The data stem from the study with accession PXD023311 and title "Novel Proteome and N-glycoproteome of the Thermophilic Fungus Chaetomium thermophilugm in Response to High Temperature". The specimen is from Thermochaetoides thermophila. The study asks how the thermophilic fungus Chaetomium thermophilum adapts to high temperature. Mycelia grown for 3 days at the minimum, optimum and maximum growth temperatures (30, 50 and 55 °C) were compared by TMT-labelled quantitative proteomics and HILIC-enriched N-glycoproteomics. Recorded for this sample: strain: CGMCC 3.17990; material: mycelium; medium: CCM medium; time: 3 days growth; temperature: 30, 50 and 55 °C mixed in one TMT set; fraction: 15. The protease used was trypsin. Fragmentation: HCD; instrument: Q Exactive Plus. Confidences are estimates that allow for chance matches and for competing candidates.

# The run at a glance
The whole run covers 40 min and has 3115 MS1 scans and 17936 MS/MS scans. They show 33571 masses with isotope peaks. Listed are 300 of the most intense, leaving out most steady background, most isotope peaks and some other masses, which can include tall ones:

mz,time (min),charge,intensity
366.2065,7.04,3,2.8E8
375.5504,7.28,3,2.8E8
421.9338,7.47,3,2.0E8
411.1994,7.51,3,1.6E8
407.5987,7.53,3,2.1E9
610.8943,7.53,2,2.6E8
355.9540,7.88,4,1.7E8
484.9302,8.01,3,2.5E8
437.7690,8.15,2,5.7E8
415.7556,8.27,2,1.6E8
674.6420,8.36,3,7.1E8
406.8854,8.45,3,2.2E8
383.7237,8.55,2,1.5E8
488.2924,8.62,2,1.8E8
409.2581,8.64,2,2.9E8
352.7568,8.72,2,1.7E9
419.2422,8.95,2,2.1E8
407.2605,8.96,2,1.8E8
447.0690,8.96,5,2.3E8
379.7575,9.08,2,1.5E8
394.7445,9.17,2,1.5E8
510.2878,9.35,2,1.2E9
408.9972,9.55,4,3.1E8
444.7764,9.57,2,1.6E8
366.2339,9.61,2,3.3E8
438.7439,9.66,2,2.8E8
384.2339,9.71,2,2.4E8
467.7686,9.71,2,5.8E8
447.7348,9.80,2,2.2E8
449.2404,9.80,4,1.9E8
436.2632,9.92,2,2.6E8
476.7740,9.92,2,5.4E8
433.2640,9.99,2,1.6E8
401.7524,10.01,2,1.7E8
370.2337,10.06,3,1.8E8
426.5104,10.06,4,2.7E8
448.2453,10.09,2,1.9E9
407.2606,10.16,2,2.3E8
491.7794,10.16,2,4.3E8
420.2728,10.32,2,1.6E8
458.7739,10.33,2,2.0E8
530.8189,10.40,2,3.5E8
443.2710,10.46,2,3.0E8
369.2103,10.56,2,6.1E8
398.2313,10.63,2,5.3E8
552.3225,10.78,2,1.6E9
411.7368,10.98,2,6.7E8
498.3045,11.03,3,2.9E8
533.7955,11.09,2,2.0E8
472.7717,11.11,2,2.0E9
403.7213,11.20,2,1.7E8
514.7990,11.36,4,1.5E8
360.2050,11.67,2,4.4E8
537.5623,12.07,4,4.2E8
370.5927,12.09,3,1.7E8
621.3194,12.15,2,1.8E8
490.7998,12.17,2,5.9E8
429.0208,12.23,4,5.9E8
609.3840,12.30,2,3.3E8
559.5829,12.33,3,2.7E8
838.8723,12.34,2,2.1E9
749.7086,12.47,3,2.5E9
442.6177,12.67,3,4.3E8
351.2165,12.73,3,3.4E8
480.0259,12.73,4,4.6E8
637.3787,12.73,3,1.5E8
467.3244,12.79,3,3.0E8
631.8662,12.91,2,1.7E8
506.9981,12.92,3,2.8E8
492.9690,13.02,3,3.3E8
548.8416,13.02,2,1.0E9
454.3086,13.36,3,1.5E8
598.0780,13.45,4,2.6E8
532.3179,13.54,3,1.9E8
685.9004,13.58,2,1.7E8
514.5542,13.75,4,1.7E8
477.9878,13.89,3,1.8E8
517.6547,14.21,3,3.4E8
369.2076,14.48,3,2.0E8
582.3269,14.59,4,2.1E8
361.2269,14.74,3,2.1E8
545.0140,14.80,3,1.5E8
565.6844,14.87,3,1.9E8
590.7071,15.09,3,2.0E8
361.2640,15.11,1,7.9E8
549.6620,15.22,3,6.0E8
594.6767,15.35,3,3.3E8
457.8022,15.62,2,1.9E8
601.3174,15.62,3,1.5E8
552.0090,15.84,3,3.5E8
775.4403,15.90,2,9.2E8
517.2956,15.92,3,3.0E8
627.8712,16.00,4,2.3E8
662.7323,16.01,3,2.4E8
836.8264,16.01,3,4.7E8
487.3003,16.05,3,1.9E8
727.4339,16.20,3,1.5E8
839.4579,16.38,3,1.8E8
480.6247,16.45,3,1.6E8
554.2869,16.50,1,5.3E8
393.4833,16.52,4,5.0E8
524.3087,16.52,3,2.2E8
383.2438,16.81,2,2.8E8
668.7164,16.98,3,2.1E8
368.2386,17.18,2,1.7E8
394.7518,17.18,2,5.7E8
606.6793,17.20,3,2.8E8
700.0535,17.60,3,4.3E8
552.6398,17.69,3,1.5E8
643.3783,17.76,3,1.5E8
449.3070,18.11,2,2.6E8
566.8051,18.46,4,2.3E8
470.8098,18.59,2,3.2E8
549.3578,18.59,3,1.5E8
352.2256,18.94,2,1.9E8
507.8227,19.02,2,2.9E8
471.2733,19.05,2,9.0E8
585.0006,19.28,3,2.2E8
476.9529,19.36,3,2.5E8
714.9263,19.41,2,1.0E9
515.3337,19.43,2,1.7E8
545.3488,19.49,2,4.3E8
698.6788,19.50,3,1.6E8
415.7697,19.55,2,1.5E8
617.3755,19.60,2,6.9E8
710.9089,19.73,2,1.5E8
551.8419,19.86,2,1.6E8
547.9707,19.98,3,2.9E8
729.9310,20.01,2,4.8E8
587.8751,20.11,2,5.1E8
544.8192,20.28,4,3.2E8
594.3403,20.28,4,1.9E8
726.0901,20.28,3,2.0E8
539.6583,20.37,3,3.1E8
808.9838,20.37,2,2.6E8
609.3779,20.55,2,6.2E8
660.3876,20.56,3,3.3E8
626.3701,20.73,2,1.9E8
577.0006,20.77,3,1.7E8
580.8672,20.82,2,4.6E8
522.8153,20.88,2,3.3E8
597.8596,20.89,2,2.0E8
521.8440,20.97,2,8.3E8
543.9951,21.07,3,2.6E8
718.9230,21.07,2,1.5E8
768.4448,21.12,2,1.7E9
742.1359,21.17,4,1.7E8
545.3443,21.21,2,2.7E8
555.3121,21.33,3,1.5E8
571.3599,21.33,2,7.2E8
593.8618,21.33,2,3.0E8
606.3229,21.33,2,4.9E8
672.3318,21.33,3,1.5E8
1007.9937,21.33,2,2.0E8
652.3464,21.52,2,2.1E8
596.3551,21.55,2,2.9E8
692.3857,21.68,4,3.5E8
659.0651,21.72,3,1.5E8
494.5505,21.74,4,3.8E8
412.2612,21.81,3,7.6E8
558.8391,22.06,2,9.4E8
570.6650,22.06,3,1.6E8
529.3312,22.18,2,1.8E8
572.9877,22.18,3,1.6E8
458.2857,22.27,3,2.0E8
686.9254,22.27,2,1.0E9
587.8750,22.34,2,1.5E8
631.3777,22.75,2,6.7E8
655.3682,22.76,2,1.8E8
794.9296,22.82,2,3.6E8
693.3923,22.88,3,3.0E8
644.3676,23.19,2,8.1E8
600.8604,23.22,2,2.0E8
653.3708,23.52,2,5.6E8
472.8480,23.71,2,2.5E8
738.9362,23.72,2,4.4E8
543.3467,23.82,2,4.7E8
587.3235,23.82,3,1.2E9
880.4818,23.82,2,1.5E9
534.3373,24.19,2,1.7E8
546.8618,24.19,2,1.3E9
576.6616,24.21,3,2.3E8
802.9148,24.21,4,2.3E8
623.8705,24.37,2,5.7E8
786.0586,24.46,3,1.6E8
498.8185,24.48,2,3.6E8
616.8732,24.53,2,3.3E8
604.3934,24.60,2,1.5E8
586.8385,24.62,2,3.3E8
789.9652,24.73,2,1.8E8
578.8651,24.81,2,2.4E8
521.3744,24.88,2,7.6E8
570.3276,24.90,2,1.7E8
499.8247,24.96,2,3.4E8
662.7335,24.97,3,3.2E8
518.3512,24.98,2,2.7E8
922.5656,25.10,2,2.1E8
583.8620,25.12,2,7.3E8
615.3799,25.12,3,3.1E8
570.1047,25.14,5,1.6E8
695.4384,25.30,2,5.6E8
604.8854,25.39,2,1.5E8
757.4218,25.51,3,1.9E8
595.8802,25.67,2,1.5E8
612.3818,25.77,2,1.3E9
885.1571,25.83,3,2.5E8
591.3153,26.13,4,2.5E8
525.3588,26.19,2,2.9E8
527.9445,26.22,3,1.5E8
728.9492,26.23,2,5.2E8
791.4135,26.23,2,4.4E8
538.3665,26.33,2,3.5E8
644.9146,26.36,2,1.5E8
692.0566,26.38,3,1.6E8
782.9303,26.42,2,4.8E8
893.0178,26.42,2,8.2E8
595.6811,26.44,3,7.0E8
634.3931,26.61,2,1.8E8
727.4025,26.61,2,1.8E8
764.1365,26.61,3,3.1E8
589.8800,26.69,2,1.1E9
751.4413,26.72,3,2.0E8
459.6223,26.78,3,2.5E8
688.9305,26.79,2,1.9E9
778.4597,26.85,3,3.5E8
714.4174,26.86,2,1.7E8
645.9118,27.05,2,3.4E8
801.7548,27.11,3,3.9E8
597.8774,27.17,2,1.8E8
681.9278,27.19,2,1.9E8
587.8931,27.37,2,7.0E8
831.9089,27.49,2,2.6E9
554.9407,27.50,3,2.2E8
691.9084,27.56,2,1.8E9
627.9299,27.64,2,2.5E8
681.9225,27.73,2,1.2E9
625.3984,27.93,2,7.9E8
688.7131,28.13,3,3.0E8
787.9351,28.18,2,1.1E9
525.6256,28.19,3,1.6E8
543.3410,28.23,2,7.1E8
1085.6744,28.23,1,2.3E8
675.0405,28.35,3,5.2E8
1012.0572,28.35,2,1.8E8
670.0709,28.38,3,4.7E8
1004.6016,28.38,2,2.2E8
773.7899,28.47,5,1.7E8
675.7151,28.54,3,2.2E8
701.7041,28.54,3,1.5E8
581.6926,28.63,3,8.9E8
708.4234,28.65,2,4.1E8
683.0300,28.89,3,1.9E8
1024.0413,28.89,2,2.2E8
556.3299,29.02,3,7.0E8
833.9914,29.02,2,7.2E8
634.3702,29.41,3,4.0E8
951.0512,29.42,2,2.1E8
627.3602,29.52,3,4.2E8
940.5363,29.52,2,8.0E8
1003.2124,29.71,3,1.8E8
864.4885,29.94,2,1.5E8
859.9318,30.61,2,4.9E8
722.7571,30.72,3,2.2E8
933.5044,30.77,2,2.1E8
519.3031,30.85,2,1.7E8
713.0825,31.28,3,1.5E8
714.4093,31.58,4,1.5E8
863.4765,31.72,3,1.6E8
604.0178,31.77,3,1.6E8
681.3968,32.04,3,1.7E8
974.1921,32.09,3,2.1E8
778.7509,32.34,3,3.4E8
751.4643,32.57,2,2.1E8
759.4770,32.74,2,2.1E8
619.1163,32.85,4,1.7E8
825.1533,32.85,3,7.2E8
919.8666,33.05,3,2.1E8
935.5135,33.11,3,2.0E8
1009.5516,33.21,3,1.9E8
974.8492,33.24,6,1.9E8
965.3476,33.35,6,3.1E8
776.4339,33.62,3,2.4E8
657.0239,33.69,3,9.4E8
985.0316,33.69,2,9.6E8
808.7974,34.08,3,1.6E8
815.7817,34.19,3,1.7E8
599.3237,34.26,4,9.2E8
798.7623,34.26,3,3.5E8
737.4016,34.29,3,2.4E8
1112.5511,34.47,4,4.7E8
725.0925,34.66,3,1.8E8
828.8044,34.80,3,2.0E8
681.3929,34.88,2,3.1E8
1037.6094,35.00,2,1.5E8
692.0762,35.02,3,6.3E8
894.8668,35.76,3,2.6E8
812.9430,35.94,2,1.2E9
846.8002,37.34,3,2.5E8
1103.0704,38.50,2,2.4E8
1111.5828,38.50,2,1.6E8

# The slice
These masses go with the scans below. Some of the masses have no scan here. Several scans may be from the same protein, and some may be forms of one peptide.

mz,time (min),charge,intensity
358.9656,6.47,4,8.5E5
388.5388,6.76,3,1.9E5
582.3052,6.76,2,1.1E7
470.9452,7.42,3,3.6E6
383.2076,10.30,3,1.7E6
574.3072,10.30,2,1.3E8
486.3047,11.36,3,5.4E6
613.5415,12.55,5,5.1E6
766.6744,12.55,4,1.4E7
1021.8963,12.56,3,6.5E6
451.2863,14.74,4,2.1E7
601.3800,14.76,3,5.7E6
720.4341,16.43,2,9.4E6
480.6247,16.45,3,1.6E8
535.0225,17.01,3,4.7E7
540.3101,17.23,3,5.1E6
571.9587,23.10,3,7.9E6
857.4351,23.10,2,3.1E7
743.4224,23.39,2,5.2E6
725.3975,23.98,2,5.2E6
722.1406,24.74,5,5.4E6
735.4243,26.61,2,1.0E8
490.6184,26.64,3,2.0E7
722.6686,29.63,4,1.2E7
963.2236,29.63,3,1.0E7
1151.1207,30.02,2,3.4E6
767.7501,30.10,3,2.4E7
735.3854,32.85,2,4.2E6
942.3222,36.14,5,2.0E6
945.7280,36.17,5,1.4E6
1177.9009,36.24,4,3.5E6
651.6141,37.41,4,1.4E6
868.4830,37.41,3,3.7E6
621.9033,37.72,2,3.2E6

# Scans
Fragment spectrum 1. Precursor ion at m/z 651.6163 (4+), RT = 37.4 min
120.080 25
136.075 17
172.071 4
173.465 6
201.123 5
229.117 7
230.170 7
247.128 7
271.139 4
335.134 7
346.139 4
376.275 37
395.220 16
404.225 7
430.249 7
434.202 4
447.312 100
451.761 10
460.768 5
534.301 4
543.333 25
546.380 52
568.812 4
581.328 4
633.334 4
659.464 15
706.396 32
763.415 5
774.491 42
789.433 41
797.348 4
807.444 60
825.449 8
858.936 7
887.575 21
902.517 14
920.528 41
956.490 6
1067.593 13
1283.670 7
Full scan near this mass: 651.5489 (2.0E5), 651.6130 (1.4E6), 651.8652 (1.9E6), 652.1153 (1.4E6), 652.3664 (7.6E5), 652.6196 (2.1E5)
Shortlist:
- [TMT6plex]-EALYTIFSEYGNVIDIVAK[TMT6plex]: 99%
Annotation: y2 at 447.312 | b5 at 807.444 | y3 at 546.380 | y5 at 774.491 | b5-18 at 789.433 | b6 at 920.528 | y1 at 376.275 | b4 at 706.396 | b3 at 543.333 | Imm-F at 120.080 | y6 at 887.575 | Imm-Y at 136.075 | y4 at 659.464 | b6-18 at 902.517 | b7 at 1067.593 | int. YGN at 335.134 | b9 at 1283.670 | tag ion at 230.170 | int. ID at 229.117 | b2 at 430.249 | int. ID-28 at 201.123 | int. GNV at 271.139 | int. GN at 172.071 | int. YGNV at 434.202

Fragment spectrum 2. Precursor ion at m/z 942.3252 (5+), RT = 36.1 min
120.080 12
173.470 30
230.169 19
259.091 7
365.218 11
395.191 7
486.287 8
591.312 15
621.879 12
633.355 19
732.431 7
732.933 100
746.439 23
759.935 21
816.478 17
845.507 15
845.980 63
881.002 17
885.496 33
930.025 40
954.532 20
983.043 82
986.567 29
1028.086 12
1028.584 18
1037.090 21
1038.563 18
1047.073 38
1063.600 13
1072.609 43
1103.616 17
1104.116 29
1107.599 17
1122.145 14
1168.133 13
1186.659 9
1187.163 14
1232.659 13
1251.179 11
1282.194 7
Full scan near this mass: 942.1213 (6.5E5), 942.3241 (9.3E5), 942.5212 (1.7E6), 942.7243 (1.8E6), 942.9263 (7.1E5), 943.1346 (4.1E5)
Shortlist:
- [TMT6plex]-GQAFIVFDK[TMT6plex]PEPALTAVEELQGFELFEK[TMT6plex]PMQVALAR with an M+1 precursor: 99%
Annotation: b9(2+) at 732.933 | y15(2+) at 983.043 | b11(2+) at 845.980 | b16(2+) at 1072.609 | b13(2+) at 930.025 | y16(2+) at 1047.073 | y8 at 885.496 | y17(2+) iso1 at 1104.116 | b14(2+) at 986.567 | b5 at 746.439 | b15(2+) at 1037.090 | y11(2+) at 759.935 | y14(2+) at 954.532 | tag ion at 230.169 | b4 at 633.355 | y16-17(2+) at 1038.563 | b15-17(2+) at 1028.584 | y12(2+) at 816.478 | b8 at 1107.599 | y17(2+) at 1103.616 | y13(2+) at 881.002 | b6 at 845.507 | b17(2+) at 1122.145 | b18(2+) iso1 at 1187.163 | y19(2+) at 1232.659 | y18(2+) at 1168.133 | b16-18(2+) at 1063.600 | y9(2+) at 621.879 | Imm-F at 120.080 | b15-18(2+) at 1028.086 | b19(2+) at 1251.179 | b18(2+) at 1186.659 | b3 at 486.287 | int. EE at 259.091 | y20(2+) at 1282.194 | int. PEPA at 395.191

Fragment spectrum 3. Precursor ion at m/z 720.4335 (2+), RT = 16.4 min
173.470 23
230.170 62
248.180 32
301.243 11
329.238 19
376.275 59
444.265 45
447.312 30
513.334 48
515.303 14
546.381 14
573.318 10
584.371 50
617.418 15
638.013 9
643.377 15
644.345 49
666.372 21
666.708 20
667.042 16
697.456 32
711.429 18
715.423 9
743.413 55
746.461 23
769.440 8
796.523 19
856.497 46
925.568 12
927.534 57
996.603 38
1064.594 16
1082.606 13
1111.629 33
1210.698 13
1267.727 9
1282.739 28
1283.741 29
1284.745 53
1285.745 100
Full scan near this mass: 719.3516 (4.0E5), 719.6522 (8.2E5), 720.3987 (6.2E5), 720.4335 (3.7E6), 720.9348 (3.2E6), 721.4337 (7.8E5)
Shortlist:
- [TMT6plex]-VDAEVIAHK[TMT6plex]: 99%
Annotation: tag ion at 230.170 | y1 at 376.275 | b7 at 927.534 | b5 at 743.413 | y3 at 584.371 | b4 at 644.345 | y2 at 513.334 | b6 at 856.497 | b2 at 444.265 | y7 at 996.603 | y8 at 1111.629 | y4 at 697.456 | y5 at 796.523 | b1 at 329.238 | prec-18(2+) at 711.429 | b8 at 1064.594 | b3 at 515.303 | y6 at 925.568 | a1 at 301.243 | a5 at 715.423

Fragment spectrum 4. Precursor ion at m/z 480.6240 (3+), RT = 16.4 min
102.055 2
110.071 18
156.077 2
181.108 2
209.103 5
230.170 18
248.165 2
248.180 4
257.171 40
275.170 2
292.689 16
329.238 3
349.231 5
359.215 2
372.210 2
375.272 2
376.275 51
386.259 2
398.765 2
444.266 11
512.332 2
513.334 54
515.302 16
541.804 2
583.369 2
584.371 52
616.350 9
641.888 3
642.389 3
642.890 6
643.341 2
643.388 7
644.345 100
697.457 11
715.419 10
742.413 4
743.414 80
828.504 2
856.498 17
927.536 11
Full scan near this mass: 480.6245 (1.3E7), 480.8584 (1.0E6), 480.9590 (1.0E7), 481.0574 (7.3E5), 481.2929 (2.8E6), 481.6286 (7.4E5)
The same neutral mass as scan 3, in a different charge state and at about the same time. Recurring here: that scan's b4, b5, b6, b7, y1, y2, y3 and y4.
Shortlist:
- [TMT6plex]-VDAEVIAHK[TMT6plex]: 99%
Annotation: b4 at 644.345 | b5 at 743.414 | y2 at 513.334 | y3 at 584.371 | y1 at 376.275 | y2(2+) at 257.171 | Imm-H at 110.071 | tag ion at 230.170 | b6 at 856.498 | b3 at 515.302 | y3(2+) at 292.689 | y4 at 697.457 | b7 at 927.536 | b2 at 444.266 | a5 at 715.419 | a4 at 616.350 | int. AH at 209.103 | y4(2+) at 349.231 | b1 at 329.238 | Imm-E at 102.055 | y5(2+) at 398.765 | int. AH-28 at 181.108 | a6 at 828.504

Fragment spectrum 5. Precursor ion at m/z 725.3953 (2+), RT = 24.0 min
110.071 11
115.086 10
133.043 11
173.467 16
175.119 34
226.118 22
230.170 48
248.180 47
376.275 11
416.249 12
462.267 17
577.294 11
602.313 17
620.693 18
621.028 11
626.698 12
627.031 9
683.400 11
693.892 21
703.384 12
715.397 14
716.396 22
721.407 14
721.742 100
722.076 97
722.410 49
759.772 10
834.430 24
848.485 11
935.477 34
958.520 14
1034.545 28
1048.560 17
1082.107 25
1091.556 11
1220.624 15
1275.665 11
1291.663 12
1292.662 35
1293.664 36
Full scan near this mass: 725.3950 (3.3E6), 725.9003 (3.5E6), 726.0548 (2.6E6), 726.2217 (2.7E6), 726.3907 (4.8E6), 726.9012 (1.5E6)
Shortlist:
- [TMT6plex]-WGEITSSTLAR: 99%
Annotation: tag ion at 230.170 | y1 at 175.119 | y10 at 1034.545 | prec-18(2+) at 716.396 | b3 at 602.313 | b4 at 715.397 | b1 at 416.249 | y8 at 848.485 | b8 at 1091.556

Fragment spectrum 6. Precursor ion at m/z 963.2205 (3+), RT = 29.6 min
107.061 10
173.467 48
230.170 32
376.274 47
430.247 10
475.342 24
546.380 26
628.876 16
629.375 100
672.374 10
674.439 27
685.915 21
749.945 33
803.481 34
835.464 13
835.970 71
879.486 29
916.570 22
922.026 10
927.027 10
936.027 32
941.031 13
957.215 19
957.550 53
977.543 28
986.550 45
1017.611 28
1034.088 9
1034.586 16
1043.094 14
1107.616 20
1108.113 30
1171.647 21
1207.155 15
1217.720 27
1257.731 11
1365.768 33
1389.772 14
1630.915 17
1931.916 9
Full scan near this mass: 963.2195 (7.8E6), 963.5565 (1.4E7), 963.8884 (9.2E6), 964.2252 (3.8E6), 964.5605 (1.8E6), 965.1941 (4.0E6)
Shortlist:
- [TMT6plex]-AELEK[TMT6plex]LDLQGDSLTLEQAVK[TMT6plex]: 99%
Annotation: b7(2+) at 629.375 | b11(2+) at 835.970 | prec-17(3+) at 957.550 | y1 at 376.274 | b14(2+) at 986.550 | y5 at 803.481 | b9(2+) at 749.945 | b13(2+) at 936.027 | tag ion at 230.170 | b16(2+) iso1 at 1108.113 | b12(2+) at 879.486 | y7 at 1017.611 | b14-18(2+) at 977.543 | y4 at 674.439 | y9 at 1217.720 | y3 at 546.380 | y2 at 475.342 | y6 at 916.570 | b8(2+) at 685.915 | b17(2+) at 1171.647 | b16(2+) at 1107.616 | prec-18(3+) at 957.215 | y13 at 1630.915 | b15-17(2+) at 1034.586 | b18(2+) at 1207.155 | y11 at 1389.772 | b15(2+) at 1043.094 | b7 at 1257.731 | b13-18(2+) at 927.027 | b4 at 672.374 | b2 at 430.247 | b15-18(2+) at 1034.088

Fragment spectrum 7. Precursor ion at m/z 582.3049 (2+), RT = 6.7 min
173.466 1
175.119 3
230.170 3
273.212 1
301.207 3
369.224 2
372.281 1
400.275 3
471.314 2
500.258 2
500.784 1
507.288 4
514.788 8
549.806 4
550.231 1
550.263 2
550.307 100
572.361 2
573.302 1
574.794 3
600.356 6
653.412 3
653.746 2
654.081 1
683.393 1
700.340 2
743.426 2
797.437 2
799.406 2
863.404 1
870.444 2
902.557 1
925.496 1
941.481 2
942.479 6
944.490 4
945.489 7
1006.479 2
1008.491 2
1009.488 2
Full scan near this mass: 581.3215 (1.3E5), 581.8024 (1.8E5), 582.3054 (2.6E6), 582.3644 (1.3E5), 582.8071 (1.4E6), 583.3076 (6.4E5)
Shortlist:
- [TMT6plex]-AVAEM[Oxidation]NQR: 90%
Annotation: prec-64(2+) at 550.307 | b4 at 600.356 | tag ion at 230.170 | y1 at 175.119 | b1 at 301.207 | b2 at 400.275 | b3 at 471.314 | a4 at 572.361 | y4-64 at 500.258 | y7-64 at 799.406 | y6-64 at 700.340 | b6-64 at 797.437 | a2 at 372.281 | b5-64 at 683.393 | a1 at 273.212 | prec-18(2+) at 573.302 | y7 at 863.404 | b7-64 at 925.496

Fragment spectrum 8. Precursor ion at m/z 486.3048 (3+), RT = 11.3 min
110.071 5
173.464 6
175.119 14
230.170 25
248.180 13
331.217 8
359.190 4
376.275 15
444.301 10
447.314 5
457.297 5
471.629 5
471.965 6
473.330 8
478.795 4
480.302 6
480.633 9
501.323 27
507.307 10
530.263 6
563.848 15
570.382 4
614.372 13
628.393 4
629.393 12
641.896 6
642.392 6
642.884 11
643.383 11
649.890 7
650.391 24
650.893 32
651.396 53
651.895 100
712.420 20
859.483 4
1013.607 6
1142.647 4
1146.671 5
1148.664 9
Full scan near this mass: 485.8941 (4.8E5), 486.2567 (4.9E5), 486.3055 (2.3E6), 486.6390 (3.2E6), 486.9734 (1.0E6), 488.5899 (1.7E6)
Shortlist:
- [TMT6plex]-TIGPNVNK[TMT6plex]R: 99%
Annotation: b3 at 501.323 | tag ion at 230.170 | b5 at 712.420 | y8(2+) at 563.848 | y1 at 175.119 | y3-17 at 629.393 | b2 at 444.301 | y7(2+) at 507.307 | prec-17(3+) at 480.633 | b1 at 331.217 | a3 at 473.330 | prec-18(3+) at 480.302 | b8(2+) at 641.896 | y7 at 1013.607 | y6(2+) at 478.795

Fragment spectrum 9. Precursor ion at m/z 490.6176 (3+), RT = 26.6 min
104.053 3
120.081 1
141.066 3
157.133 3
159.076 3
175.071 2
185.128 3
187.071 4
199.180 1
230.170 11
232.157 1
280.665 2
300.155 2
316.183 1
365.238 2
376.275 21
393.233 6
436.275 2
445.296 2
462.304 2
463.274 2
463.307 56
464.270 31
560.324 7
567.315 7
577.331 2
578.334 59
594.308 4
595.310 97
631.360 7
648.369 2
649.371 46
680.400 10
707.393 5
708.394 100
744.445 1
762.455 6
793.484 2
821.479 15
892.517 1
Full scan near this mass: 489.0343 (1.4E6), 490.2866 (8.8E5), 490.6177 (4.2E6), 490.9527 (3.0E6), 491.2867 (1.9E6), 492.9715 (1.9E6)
Shortlist:
- [TMT6plex]-YAMLLADSK[TMT6plex]: 99%
Annotation: b4 at 708.394 | b3 at 595.310 | y3 at 578.334 | y2 at 463.307 | y4 at 649.371 | b2 at 464.270 | y1 at 376.275 | b5 at 821.479 | tag ion at 230.170 | a4 at 680.400 | a3 at 567.315 | y3-18 at 560.324 | y4-18 at 631.360 | b1 at 393.233 | y5 at 762.455 | int. AD at 187.071 | int. LA-28 at 157.133 | int. LA at 185.128 | Imm-M at 104.053 | int. AD-28 at 159.076 | a2 at 436.275 | y3-18(2+) at 280.665 | int. LAD at 300.155 | a5 at 793.484 | y2-18 at 445.296 | a1 at 365.238 | y2(2+) at 232.157 | y5-18 at 744.445 | y4-18(2+) at 316.183 | b6 at 892.517

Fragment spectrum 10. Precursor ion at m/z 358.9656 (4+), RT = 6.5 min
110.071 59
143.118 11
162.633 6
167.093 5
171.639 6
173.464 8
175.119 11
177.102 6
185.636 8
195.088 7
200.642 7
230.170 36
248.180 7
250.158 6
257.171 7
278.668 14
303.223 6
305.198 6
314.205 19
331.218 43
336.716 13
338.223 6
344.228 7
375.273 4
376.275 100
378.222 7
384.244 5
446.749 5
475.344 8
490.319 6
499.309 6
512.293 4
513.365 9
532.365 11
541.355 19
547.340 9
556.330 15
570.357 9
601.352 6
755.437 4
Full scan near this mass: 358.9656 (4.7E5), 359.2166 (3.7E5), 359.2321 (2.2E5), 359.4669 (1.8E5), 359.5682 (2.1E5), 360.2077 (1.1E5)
Shortlist:
- [TMT6plex]-TPLHGQGHK[TMT6plex]: 99%
Annotation: y1 at 376.275 | Imm-H at 110.071 | b1 at 331.218 | tag ion at 230.170 | b3 at 541.355 | y3 at 570.357 | a3 at 513.365 | y5(2+) at 378.222 | int. HG at 195.088 | y2(2+) at 257.171 | a1 at 303.223 | y6(2+) at 446.749 | int. HG-28 at 167.093 | y5 at 755.437

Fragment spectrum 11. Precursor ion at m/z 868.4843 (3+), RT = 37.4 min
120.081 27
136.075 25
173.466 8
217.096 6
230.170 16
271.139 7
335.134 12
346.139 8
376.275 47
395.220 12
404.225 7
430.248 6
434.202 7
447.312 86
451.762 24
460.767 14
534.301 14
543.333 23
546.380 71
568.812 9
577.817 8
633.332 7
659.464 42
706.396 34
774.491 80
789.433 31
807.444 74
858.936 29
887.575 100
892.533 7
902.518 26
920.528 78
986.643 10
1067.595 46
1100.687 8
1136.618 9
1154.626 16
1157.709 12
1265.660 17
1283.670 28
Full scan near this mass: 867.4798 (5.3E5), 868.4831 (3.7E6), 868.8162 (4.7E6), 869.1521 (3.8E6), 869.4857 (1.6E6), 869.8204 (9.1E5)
The same neutral mass as scan 1, in a different charge state and at about the same time. The peaks in common include that scan's b7, b9, y1, y2, y3, y4, y5 and y6.
Shortlist:
- [TMT6plex]-EALYTIFSEYGNVIDIVAK[TMT6plex]: 99%
Annotation: y6 at 887.575 | y2 at 447.312 | y5 at 774.491 | b6 at 920.528 | b5 at 807.444 | y3 at 546.380 | y1 at 376.275 | b7 at 1067.595 | y4 at 659.464 | b4 at 706.396 | b5-18 at 789.433 | b9 at 1283.670 | Imm-F at 120.081 | b6-18 at 902.518 | Imm-Y at 136.075 | b3 at 543.333 | b9-18 at 1265.660 | tag ion at 230.170 | b8 at 1154.626 | y9 at 1157.709 | int. YGN at 335.134 | y7 at 986.643 | b8-18 at 1136.618 | y8 at 1100.687 | int. YGNV at 434.202 | int. GNV at 271.139 | a6 at 892.533 | b2 at 430.248

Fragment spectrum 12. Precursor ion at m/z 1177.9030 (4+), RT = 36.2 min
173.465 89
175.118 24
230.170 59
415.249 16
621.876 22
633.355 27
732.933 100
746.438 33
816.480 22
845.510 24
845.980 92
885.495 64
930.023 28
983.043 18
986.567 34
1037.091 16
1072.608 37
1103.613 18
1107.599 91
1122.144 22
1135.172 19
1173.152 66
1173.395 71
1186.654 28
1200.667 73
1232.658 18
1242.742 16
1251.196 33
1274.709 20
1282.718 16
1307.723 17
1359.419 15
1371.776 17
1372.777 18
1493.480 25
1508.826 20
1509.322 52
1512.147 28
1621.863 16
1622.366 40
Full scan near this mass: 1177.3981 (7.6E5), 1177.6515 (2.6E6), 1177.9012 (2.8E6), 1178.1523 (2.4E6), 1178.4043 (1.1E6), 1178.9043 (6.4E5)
Shortlist:
- [TMT6plex]-GQAFIVFDK[TMT6plex]PEPALTAVEELQGFELFEK[TMT6plex]PMQVALAR with an M+2 precursor: 99%
Annotation: b9(2+) at 732.933 | b11(2+) at 845.980 | b8 at 1107.599 | y28(3+) at 1200.667 | prec-17(4+) iso1 at 1173.395 | prec-17(4+) at 1173.152 | y8 at 885.495 | tag ion at 230.170 | y25(2+) iso1 at 1509.322 | y27(2+) iso1 at 1622.366 | b16(2+) at 1072.608 | b14(2+) at 986.567 | b5 at 746.438 | b19(2+) at 1251.196 | b18(2+) at 1186.654 | b13(2+) at 930.023 | b4 at 633.355 | y1 at 175.118 | b6 at 845.510 | y9(2+) at 621.876 | b17(2+) at 1122.144 | y12(2+) at 816.480 | y25(2+) at 1508.826 | b28(3+) at 1274.709 | y17(2+) at 1103.613 | y19(2+) at 1232.658 | y15(2+) at 983.043 | b20(2+) at 1307.723 | y27(2+) at 1621.863 | b15(2+) at 1037.091 | y9 at 1242.742 | b2 at 415.249

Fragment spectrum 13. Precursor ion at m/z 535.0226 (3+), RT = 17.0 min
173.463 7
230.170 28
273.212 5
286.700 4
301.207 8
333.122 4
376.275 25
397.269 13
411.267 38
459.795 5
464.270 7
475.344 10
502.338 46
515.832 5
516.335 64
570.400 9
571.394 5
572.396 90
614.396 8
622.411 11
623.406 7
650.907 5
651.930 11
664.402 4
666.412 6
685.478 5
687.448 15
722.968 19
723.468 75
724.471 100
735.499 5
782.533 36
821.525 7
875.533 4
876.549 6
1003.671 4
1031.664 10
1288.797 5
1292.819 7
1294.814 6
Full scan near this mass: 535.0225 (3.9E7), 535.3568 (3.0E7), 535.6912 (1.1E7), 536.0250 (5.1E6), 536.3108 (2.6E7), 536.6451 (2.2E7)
Shortlist:
- [TMT6plex]-AYK[TMT6plex]PIPVK[TMT6plex]: 99%
Annotation: y3 at 572.396 | b5(2+) at 516.335 | b3(2+) at 411.267 | y5 at 782.533 | tag ion at 230.170 | y1 at 376.275 | y7(2+) at 651.930 | y2 at 475.344 | b5 at 1031.664 | y6(2+) at 570.400 | b7(2+) at 614.396 | b1 at 301.207 | b3 at 821.525 | b2 at 464.270 | b4(2+) at 459.795 | y4 at 685.478 | a1 at 273.212 | a5 at 1003.671 | y3(2+) at 286.700

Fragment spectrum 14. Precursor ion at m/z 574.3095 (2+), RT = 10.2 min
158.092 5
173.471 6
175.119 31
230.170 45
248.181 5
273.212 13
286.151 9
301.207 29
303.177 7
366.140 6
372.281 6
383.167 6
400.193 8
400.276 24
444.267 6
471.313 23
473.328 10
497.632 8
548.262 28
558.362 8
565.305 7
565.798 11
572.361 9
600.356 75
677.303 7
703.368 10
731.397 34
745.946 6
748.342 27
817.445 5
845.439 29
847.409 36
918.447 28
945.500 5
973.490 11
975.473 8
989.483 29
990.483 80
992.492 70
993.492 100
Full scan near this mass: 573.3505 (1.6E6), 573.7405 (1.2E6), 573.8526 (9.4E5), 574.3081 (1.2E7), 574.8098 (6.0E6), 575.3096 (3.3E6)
Compared with scan 7, the neutral mass is about 15.99 Da lighter. The peaks in common include scan 7's b1, b2, b3, b4 and y1. Shifted by that mass: that scan's y7 to 847.409.
Shortlist:
- [TMT6plex]-AVAEMNQR: 99%
Annotation: b4 at 600.356 | tag ion at 230.170 | y7 at 847.409 | b5 at 731.397 | y1 at 175.119 | b6 at 845.439 | b1 at 301.207 | y4 at 548.262 | y6 at 748.342 | b2 at 400.276 | b3 at 471.313 | a1 at 273.212 | b7 at 973.490 | prec-17(2+) at 565.798 | a4 at 572.361 | y2-17 at 286.151 | y3-17 at 400.193 | y2 at 303.177 | y5 at 677.303 | prec-18(2+) at 565.305 | a2 at 372.281 | a7 at 945.500 | y1-17 at 158.092 | a6 at 817.445

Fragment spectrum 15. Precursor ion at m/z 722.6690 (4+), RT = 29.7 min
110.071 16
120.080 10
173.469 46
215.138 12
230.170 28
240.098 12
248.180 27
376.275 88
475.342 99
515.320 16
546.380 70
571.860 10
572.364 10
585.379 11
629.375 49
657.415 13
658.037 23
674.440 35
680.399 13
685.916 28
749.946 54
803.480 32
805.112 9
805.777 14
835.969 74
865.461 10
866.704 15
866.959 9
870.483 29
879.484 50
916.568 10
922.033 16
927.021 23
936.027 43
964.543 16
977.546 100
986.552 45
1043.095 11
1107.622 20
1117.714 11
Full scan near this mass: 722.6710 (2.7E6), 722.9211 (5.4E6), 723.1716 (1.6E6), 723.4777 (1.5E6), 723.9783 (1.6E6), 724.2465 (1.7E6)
The same neutral mass as scan 6, at another charge and at about the same time. The peaks in common include scan 6's b15(2+), b16(2+), y1, y2, y3, y4, y5 and y6.
Shortlist:
- [TMT6plex]-AELEK[TMT6plex]LDLQGDSLTLEQAVK[TMT6plex]: 99%
Annotation: b14-18(2+) at 977.546 | y2 at 475.342 | y1 at 376.275 | b11(2+) at 835.969 | y3 at 546.380 | b9(2+) at 749.946 | b12(2+) at 879.484 | b7(2+) at 629.375 | b14(2+) at 986.552 | b13(2+) at 936.027 | y4 at 674.440 | y5 at 803.480 | b12-18(2+) at 870.483 | tag ion at 230.170 | b8(2+) at 685.916 | b13-18(2+) at 927.021 | b16(2+) at 1107.622 | b5(2+) at 515.320 | y4-17 at 657.415 | int. LT at 215.138 | b15(2+) at 1043.095 | y6 at 916.568 | b6(2+) iso1 at 572.364 | b6(2+) at 571.860

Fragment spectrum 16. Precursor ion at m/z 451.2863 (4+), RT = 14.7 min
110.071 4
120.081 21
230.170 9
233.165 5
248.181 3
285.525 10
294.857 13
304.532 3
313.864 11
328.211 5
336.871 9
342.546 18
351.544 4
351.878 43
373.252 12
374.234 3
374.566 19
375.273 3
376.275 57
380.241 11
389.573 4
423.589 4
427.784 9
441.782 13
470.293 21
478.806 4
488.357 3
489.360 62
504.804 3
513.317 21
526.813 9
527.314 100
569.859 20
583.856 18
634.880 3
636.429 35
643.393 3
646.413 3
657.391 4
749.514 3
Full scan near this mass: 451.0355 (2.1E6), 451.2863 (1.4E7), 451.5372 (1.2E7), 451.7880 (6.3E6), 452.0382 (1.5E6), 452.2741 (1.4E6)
Shortlist:
- [TMT6plex]-K[TMT6plex]TGHGNIFIK[TMT6plex]: 99%
Annotation: b6(2+) at 527.314 | y2 at 489.360 | y1 at 376.275 | b6(3+) at 351.878 | y3 at 636.429 | b5(2+) at 470.293 | Imm-F at 120.081 | b7(2+) at 583.856 | b4(3+) at 294.857 | b4(2+) at 441.782 | b3(2+) at 373.252 | b5(3+) at 313.864 | tag ion at 230.170 | Imm-H at 110.071 | b7(3+) at 389.573 | b8(2+) at 657.391 | y4 at 749.514

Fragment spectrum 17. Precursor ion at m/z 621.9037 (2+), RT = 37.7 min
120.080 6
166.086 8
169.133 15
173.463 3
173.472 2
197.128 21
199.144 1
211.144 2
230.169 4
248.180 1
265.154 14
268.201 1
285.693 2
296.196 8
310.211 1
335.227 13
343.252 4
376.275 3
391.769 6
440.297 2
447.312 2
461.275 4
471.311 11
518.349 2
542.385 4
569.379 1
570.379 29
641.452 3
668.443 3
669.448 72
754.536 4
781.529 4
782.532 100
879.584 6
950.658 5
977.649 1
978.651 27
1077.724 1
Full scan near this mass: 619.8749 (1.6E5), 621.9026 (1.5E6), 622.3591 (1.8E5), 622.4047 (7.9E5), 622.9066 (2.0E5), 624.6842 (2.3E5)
Shortlist:
- [TMT6plex]-LQVVLPVVF: 99%
Annotation: b5 at 782.532 | b4 at 669.448 | b3 at 570.379 | b7 at 978.651 | int. PV at 197.128 | int. PV-28 at 169.133 | y2 at 265.154 | b2 at 471.311 | y1 at 166.086 | int. PVV at 296.196 | Imm-F at 120.080 | b6 at 879.584 | a7 at 950.658 | a5 at 754.536 | a3 at 542.385 | y4 at 461.275 | tag ion at 230.169 | b1 at 343.252 | a4 at 641.452 | int. LP at 211.144 | int. VLP at 310.211 | b8 at 1077.724 | int. VV at 199.144

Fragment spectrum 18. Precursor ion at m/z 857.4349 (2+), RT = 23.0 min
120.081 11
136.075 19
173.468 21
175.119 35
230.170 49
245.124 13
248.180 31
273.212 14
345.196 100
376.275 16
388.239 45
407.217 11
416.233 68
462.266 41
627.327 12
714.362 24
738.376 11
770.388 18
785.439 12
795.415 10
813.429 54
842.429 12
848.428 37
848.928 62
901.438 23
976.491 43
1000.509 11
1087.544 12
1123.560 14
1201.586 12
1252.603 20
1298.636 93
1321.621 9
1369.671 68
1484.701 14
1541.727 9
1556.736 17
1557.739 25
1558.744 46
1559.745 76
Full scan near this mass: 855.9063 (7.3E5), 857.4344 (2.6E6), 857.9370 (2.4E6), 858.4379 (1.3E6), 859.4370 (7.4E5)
Shortlist:
- [TMT6plex]-DAPNSVYFESLSR: 99%
Annotation: b1 at 345.196 | y11 at 1298.636 | b2 at 416.233 | y12 at 1369.671 | prec-17(2+) at 848.928 | b6 at 813.429 | tag ion at 230.170 | a2 at 388.239 | b7 at 976.491 | y4 at 462.266 | prec-18(2+) at 848.428 | y1 at 175.119 | b5 at 714.362 | y7 at 901.438 | b9 at 1252.603 | Imm-Y at 136.075 | b8 at 1123.560 | y2-17 at 245.124 | y10 at 1201.586 | a6 at 785.439 | b4 at 627.327 | y9 at 1087.544 | y8 at 1000.509 | Imm-F at 120.081 | y6 at 738.376 | b6-18 at 795.415 | b10-18 at 1321.621

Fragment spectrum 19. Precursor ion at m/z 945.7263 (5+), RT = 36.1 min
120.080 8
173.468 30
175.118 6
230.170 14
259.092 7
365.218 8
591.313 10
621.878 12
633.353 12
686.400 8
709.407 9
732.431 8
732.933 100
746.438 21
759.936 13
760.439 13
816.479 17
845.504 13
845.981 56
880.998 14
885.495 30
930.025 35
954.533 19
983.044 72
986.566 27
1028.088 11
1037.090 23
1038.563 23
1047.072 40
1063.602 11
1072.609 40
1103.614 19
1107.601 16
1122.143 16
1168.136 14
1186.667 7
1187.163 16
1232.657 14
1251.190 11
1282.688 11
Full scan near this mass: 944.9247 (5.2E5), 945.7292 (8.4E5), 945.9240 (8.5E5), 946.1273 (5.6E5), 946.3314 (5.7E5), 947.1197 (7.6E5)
Shortlist:
- [TMT6plex]-GQAFIVFDK[TMT6plex]PEPALTAVEELQGFELFEK[TMT6plex]PM[Oxidation]QVALAR with an M+2 precursor: 75%
- [TMT6plex]-GQAFIVFDK[TMT6plex]PEP[Oxidation]ALTAVEELQGFELFEK[TMT6plex]PMQVALAR with an M+2 precursor: 10%
The peaks do not settle the modification site.
Annotation, taking the likeliest candidate: b9(2+) at 732.933 | b11(2+) at 845.981 | b16(2+) at 1072.609 | b13(2+) at 930.025 | b12-18(2+) at 885.495 | b14(2+) at 986.566 | b15(2+) at 1037.090 | b5 at 746.438 | b17(2+) at 1122.143 | b8 at 1107.601 | b18(2+) iso1 at 1187.163 | tag ion at 230.170 | b6 at 845.504 | b4 at 633.353 | b19(2+) at 1251.190 | b15-18(2+) at 1028.088 | b16-18(2+) at 1063.602 | Imm-F at 120.080 | b18(2+) at 1186.667 | int. EE at 259.092 | y1 at 175.118

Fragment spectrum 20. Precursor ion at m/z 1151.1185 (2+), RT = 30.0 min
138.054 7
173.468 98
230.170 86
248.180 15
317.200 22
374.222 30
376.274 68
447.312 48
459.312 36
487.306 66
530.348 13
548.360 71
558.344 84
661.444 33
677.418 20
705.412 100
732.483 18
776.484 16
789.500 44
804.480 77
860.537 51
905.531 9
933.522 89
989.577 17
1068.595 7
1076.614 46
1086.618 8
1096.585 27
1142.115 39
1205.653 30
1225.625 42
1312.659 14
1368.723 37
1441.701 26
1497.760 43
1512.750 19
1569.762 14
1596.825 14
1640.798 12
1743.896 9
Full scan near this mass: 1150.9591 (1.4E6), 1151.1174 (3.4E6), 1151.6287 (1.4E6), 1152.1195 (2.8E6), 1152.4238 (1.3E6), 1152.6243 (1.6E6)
Shortlist:
- [TMT6plex]-SGIAFVEYESEAGAITAK[TMT6plex]: 99%
Annotation: b5 at 705.412 | b7 at 933.522 | tag ion at 230.170 | b4 at 558.344 | b6 at 804.480 | y3 at 548.360 | y1 at 376.274 | b3 at 487.306 | y7 at 860.537 | y2 at 447.312 | y9 at 1076.614 | y6 at 789.500 | y12 at 1497.760 | b9 at 1225.625 | prec-18(2+) at 1142.115 | y11 at 1368.723 | a3 at 459.312 | y4 at 661.444 | y10 at 1205.653 | b2 at 374.222 | b8 at 1096.585 | b11 at 1441.701 | b1 at 317.200 | a5 at 677.418 | b12 at 1512.750 | y5 at 732.483 | y8 at 989.577 | a6 at 776.484 | b13 at 1569.762 | b10 at 1312.659 | y13 at 1596.825 | y3-18 at 530.348 | b14 at 1640.798 | a7 at 905.531 | y14 at 1743.896 | a8 at 1068.595

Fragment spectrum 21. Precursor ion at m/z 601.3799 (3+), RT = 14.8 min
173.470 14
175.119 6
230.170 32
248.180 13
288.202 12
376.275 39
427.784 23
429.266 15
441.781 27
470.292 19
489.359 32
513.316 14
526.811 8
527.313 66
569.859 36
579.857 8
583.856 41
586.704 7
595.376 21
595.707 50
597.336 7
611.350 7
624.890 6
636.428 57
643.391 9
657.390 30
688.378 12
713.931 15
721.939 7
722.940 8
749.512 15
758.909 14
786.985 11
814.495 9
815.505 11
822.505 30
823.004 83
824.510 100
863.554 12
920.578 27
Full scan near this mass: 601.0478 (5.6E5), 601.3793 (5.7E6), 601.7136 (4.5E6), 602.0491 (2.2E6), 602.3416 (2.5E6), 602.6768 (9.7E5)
Same neutral mass as scan 16, at another charge and at about the same time. The peaks in common include that scan's b5(2+), b6(2+), b7(2+), b8(2+), y1, y2, y3 and y4.
Shortlist:
- [TMT6plex]-K[TMT6plex]TGHGNIFIK[TMT6plex]: 99%
Annotation: b6(2+) at 527.313 | y3 at 636.428 | prec-17(3+) at 595.707 | b7(2+) at 583.856 | y1 at 376.275 | y2 at 489.359 | tag ion at 230.170 | b8(2+) at 657.390 | y6 at 920.578 | b4(2+) at 441.781 | prec-18(3+) at 595.376 | b5(2+) at 470.292 | b9(2+) at 713.931 | y4 at 749.512 | y5 at 863.554

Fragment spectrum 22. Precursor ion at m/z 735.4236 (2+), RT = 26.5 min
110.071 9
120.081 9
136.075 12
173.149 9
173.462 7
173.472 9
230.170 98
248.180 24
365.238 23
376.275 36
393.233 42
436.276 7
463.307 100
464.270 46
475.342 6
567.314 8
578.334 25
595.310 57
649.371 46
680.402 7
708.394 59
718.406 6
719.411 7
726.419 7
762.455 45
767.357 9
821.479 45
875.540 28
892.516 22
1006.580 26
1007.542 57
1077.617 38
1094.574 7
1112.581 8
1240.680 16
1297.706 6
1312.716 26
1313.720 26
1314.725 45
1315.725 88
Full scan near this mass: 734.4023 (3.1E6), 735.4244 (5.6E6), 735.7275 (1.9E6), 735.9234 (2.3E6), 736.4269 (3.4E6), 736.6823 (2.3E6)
Same neutral mass as scan 9, at another charge and at about the same time. Shared peaks include scan 9's b4, b5, b6, y1, y2, y3, y4 and y5.
Shortlist:
- [TMT6plex]-YAMLLADSK[TMT6plex]: 99%
Annotation: y2 at 463.307 | tag ion at 230.170 | b4 at 708.394 | b7 at 1007.542 | b3 at 595.310 | y4 at 649.371 | b2 at 464.270 | b5 at 821.479 | y5 at 762.455 | b1 at 393.233 | y8 at 1077.617 | y1 at 376.275 | y6 at 875.540 | y7 at 1006.580 | y3 at 578.334 | a1 at 365.238 | b6 at 892.516 | Imm-Y at 136.075 | a3 at 567.314 | b8 at 1094.574 | prec-18(2+) at 726.419 | a4 at 680.402 | a2 at 436.276

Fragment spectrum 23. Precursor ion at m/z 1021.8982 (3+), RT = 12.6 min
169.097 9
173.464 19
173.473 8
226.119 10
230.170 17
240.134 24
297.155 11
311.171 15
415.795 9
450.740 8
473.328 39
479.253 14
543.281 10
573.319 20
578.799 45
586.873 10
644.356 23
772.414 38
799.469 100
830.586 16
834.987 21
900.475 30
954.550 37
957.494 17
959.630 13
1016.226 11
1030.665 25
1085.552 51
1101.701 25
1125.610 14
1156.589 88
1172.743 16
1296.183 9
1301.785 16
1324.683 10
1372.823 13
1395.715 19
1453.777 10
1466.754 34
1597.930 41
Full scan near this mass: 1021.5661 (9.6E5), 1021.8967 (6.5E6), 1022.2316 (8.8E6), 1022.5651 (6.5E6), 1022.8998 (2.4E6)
Shortlist:
- [TMT6plex]-SQQAQQGQAPAAAPQAEAAAEK[TMT6plex]PK[TMT6plex]: 99%
Annotation: y11(2+) at 799.469 | b9 at 1156.589 | b8 at 1085.552 | y11 at 1597.930 | y2 at 473.328 | b5 at 772.414 | y15(2+) at 954.550 | b13 at 1466.754 | b6 at 900.475 | y6 at 1101.701 | y5 at 1030.665 | int. APA at 240.134 | b4 at 644.356 | y12(2+) at 834.987 | b3 at 573.319 | b12 at 1395.715 | tag ion at 230.170 | b7 at 957.494 | y3 at 830.586 | y8 at 1301.785 | y7 at 1172.743 | int. APAA at 311.171 | y4 at 959.630 | y9 at 1372.823 | prec-17(3+) at 1016.226 | int. QAP at 297.155 | y7(2+) at 586.873 | int. PQ at 226.119 | b11 at 1324.683 | int. AP at 169.097 | b22(2+) at 1296.183 | y3(2+) at 415.795

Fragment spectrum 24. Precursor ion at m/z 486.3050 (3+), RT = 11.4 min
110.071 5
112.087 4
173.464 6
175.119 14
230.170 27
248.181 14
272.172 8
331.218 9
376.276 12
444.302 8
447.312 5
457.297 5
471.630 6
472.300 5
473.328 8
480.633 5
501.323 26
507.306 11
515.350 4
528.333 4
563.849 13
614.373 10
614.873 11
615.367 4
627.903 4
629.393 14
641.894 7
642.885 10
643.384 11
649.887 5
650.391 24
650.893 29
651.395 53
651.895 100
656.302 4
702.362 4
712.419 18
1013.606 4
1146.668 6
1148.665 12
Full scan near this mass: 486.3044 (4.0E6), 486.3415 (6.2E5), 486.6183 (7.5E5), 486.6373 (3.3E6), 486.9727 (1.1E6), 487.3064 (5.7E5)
Same precursor as scan 8 and at about the same time. The peaks in common include scan 8's b2, b3, b5, b8(2+), y1, y7, y7(2+) and y8(2+).
Shortlist:
- [TMT6plex]-TIGPNVNK[TMT6plex]R: 98%
Annotation: tag ion at 230.170 | b3 at 501.323 | b5 at 712.419 | y1 at 175.119 | y3-17 at 629.393 | y8(2+) at 563.849 | y7(2+) at 507.306 | b1 at 331.218 | b2 at 444.302 | a3 at 473.328 | b8(2+) at 641.894 | prec-17(3+) at 480.633 | y2-17 at 515.350 | y7 at 1013.606 | Imm-R-17 at 112.087

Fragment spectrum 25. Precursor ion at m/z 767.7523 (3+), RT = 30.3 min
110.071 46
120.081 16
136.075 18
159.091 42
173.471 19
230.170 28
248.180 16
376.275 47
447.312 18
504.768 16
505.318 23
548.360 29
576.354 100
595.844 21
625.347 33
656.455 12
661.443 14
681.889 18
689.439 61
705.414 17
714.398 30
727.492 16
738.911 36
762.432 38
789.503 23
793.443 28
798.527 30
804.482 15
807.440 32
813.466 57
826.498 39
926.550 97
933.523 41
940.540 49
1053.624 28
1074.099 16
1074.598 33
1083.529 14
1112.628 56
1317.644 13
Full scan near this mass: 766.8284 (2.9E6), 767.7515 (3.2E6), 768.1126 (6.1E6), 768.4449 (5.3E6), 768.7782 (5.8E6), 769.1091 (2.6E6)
Same neutral mass as scan 20, in a different charge state and at about the same time. Shared peaks include that scan's b5, b6, b7, y1, y2, y3, y4 and y6.
Shortlist:
- [TMT6plex]-SGIAFVEYESEAGAITAK[TMT6plex]: 90%
Annotation: y1 at 376.275 | b7 at 933.523 | y3 at 548.360 | tag ion at 230.170 | y6 at 789.503 | y2 at 447.312 | Imm-Y at 136.075 | b5 at 705.414 | Imm-F at 120.081 | b6 at 804.482 | y4 at 661.443

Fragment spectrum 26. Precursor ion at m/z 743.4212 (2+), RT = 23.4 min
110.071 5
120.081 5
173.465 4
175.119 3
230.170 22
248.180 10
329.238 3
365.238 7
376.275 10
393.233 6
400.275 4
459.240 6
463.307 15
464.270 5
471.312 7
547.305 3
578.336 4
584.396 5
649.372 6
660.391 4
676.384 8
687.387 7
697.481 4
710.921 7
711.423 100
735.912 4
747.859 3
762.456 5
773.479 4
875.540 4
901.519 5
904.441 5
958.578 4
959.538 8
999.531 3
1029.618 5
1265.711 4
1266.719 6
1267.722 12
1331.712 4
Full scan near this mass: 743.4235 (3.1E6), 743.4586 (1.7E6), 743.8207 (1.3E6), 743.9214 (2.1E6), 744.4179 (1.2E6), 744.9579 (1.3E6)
Compared with scan 22, the neutral mass is about 16.00 Da heavier. Recurring here: scan 22's b1, b2, y1, y2, y3, y4, y5 and y6.
Shortlist:
- [TMT6plex]-YAM[Oxidation]LLADSK[TMT6plex]: 99%
Annotation: prec-64(2+) at 711.423 | tag ion at 230.170 | y2 at 463.307 | y1 at 376.275 | b7-64 at 959.538 | a1 at 365.238 | b1 at 393.233 | y4 at 649.372 | y5 at 762.456 | b2 at 464.270 | y8-64 at 1029.618 | b4-64 at 660.391 | y6 at 875.540 | y7-64 at 958.578 | b5-64 at 773.479 | y3 at 578.336 | y8(2+) at 547.305

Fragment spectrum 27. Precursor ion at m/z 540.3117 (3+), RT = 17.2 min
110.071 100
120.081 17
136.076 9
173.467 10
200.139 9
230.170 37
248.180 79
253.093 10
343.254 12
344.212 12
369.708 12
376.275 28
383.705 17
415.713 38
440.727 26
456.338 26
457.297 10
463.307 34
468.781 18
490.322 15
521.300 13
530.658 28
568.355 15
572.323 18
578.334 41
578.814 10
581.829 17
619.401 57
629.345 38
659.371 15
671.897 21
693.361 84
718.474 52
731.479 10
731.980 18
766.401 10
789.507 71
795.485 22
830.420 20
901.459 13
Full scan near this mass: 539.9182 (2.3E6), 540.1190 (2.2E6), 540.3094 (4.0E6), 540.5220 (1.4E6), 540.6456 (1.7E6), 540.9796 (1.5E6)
Shortlist:
- [TMT6plex]-IIYVAHDDSK[TMT6plex]: 99%
Annotation: Imm-H at 110.071 | y4 at 693.361 | b5 at 789.507 | b3 at 619.401 | b4 at 718.474 | y3 at 578.334 | y5(2+) at 415.713 | tag ion at 230.170 | y2 at 463.307 | y1 at 376.275 | b2 at 456.338 | y5 at 830.420 | b7(2+) at 521.300 | y6 at 901.459 | b1 at 343.254 | int. HD at 253.093 | b8(2+) at 578.814 | Imm-Y at 136.076

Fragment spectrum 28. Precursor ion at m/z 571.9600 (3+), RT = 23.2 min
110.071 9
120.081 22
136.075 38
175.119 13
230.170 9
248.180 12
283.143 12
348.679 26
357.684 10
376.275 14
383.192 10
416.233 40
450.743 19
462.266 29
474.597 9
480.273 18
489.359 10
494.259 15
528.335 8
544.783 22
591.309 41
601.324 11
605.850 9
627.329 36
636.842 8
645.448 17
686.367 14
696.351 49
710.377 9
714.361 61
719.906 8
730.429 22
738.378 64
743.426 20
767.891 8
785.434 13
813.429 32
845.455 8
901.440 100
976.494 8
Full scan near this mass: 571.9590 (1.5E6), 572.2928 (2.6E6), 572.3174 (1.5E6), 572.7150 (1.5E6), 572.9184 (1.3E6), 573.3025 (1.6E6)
Same neutral mass as scan 18, at another charge and at about the same time. Recurring here: scan 18's b4, b5, b6, b7, y1, y4, y6 and y7.
Shortlist:
- [TMT6plex]-DAPNSVYFESLSR: 99%
Annotation: y7 at 901.440 | y6 at 738.378 | b5 at 714.361 | b5-18 at 696.351 | y5 at 591.309 | b2 at 416.233 | Imm-Y at 136.075 | b4 at 627.329 | b6 at 813.429 | y4 at 462.266 | Imm-F at 120.081 | a5 at 686.367 | y1 at 175.119 | a6 at 785.434 | tag ion at 230.170 | b7 at 976.494

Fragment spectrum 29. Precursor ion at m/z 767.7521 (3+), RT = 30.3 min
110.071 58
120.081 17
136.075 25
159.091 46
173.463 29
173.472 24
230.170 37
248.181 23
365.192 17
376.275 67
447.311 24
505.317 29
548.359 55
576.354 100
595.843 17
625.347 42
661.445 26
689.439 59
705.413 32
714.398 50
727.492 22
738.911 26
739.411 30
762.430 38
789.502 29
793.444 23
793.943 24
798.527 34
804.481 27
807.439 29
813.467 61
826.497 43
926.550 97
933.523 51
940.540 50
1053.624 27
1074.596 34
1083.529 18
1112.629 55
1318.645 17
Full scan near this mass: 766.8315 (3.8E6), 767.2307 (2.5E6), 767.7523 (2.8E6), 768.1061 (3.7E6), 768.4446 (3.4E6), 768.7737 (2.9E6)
The same precursor as scan 25 and at about the same time. Recurring here: that scan's b5, b6, b7, y1, y2, y3, y4 and y6.
Shortlist:
- [TMT6plex]-SGIAFVEYESEAGAITAK[TMT6plex]: 90%
Annotation: y1 at 376.275 | y3 at 548.359 | b7 at 933.523 | tag ion at 230.170 | b5 at 705.413 | y6 at 789.502 | b6 at 804.481 | y4 at 661.445 | Imm-Y at 136.075 | y2 at 447.311 | Imm-F at 120.081

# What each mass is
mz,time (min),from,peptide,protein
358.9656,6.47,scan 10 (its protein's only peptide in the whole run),[TMT6plex]-TPLHGQGHK[TMT6plex],PAP-associated domain-containing protein (G0S550) (rests on one peptide)
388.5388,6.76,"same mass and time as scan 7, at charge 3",[TMT6plex]-AVAEM[Oxidation]NQR,Polyadenylate-binding protein (G0SAP2)
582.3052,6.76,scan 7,[TMT6plex]-AVAEM[Oxidation]NQR,Polyadenylate-binding protein (G0SAP2)
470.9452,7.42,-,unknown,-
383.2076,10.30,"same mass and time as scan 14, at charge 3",[TMT6plex]-AVAEMNQR,Polyadenylate-binding protein (G0SAP2)
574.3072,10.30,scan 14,[TMT6plex]-AVAEMNQR,Polyadenylate-binding protein (G0SAP2)
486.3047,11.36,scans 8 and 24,[TMT6plex]-TIGPNVNK[TMT6plex]R,Band 7 domain-containing protein (G0S372)
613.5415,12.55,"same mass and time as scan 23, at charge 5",[TMT6plex]-SQQAQQGQAPAAAPQAEAAAEK[TMT6plex]PK[TMT6plex],Polyadenylate-binding protein (G0SAP2)
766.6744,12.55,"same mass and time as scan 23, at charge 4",[TMT6plex]-SQQAQQGQAPAAAPQAEAAAEK[TMT6plex]PK[TMT6plex],Polyadenylate-binding protein (G0SAP2)
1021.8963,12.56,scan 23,[TMT6plex]-SQQAQQGQAPAAAPQAEAAAEK[TMT6plex]PK[TMT6plex],Polyadenylate-binding protein (G0SAP2)
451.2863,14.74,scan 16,[TMT6plex]-K[TMT6plex]TGHGNIFIK[TMT6plex],Polyadenylate-binding protein (G0SAP2)
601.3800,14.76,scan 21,[TMT6plex]-K[TMT6plex]TGHGNIFIK[TMT6plex],Polyadenylate-binding protein (G0SAP2)
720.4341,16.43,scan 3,[TMT6plex]-VDAEVIAHK[TMT6plex],Band 7 domain-containing protein (G0S372)
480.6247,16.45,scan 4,[TMT6plex]-VDAEVIAHK[TMT6plex],Band 7 domain-containing protein (G0S372)
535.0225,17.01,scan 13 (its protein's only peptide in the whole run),[TMT6plex]-AYK[TMT6plex]PIPVK[TMT6plex],Putative carbohydrate binding protein (G0SBU0) (rests on one peptide)
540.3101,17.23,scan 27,[TMT6plex]-IIYVAHDDSK[TMT6plex],Proteasome subunit alpha type (G0SD84)
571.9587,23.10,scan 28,[TMT6plex]-DAPNSVYFESLSR,Band 7 domain-containing protein (G0S372)
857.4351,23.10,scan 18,[TMT6plex]-DAPNSVYFESLSR,Band 7 domain-containing protein (G0S372)
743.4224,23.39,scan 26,[TMT6plex]-YAM[Oxidation]LLADSK[TMT6plex],Band 7 domain-containing protein (G0S372)
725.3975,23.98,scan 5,[TMT6plex]-WGEITSSTLAR,Polyadenylate-binding protein (G0SAP2)
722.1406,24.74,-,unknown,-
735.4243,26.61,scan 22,[TMT6plex]-YAMLLADSK[TMT6plex],Band 7 domain-containing protein (G0S372)
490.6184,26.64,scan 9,[TMT6plex]-YAMLLADSK[TMT6plex],Band 7 domain-containing protein (G0S372)
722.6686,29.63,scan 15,[TMT6plex]-AELEK[TMT6plex]LDLQGDSLTLEQAVK[TMT6plex],Proteasome subunit alpha type (G0SD84)
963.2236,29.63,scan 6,[TMT6plex]-AELEK[TMT6plex]LDLQGDSLTLEQAVK[TMT6plex],Proteasome subunit alpha type (G0SD84)
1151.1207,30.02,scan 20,[TMT6plex]-SGIAFVEYESEAGAITAK[TMT6plex],RRM domain-containing protein (G0S622)
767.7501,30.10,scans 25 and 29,[TMT6plex]-SGIAFVEYESEAGAITAK[TMT6plex],RRM domain-containing protein (G0S622)
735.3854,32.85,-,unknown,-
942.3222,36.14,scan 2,[TMT6plex]-GQAFIVFDK[TMT6plex]PEPALTAVEELQGFELFEK[TMT6plex]PMQVALAR with an M+1 precursor,RRM domain-containing protein (G0S622)
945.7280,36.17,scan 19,[TMT6plex]-GQAFIVFDK[TMT6plex]PEPALTAVEELQGFELFEK[TMT6plex]PM[Oxidation]QVALAR with an M+2 precursor (site uncertain),RRM domain-containing protein (G0S622)
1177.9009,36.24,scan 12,[TMT6plex]-GQAFIVFDK[TMT6plex]PEPALTAVEELQGFELFEK[TMT6plex]PMQVALAR with an M+2 precursor,RRM domain-containing protein (G0S622)
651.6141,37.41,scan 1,[TMT6plex]-EALYTIFSEYGNVIDIVAK[TMT6plex],RRM domain-containing protein (G0S622)
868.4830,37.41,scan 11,[TMT6plex]-EALYTIFSEYGNVIDIVAK[TMT6plex],RRM domain-containing protein (G0S622)
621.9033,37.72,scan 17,[TMT6plex]-LQVVLPVVF,Band 7 domain-containing protein (G0S372)

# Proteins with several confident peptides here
- Scans 1, 2, 11, 12, 19, 20, 25 and 29: 3 peptides of RRM domain-containing protein (CTHT_0033900, G0S622, Chaetomium thermophilum). These scans cover residues 30-48, 55-90 and 211-228 of its 250 residues.
- Scans 3, 4, 8, 9, 17, 18, 22, 24, 26 and 28: 5 peptides of Band 7 domain-containing protein (CTHT_0019930, G0S372, Chaetomium thermophilum). These scans cover residues 60-77, 114-122, 197-209 and 376-384 of its 582 residues.
- Scans 5, 7, 14, 16, 21 and 23: 4 peptides of Polyadenylate-binding protein (CTHT_0042990, G0SAP2, Chaetomium thermophilum). These scans cover residues 152-161, 272-282, 450-457 and 745-768 of its 777 residues.
- Scans 6, 15 and 27: 2 peptides of Proteasome subunit alpha type (CTHT_0059300, G0SD84, Chaetomium thermophilum). These scans cover residues 201-220 and 225-234 of its 295 residues.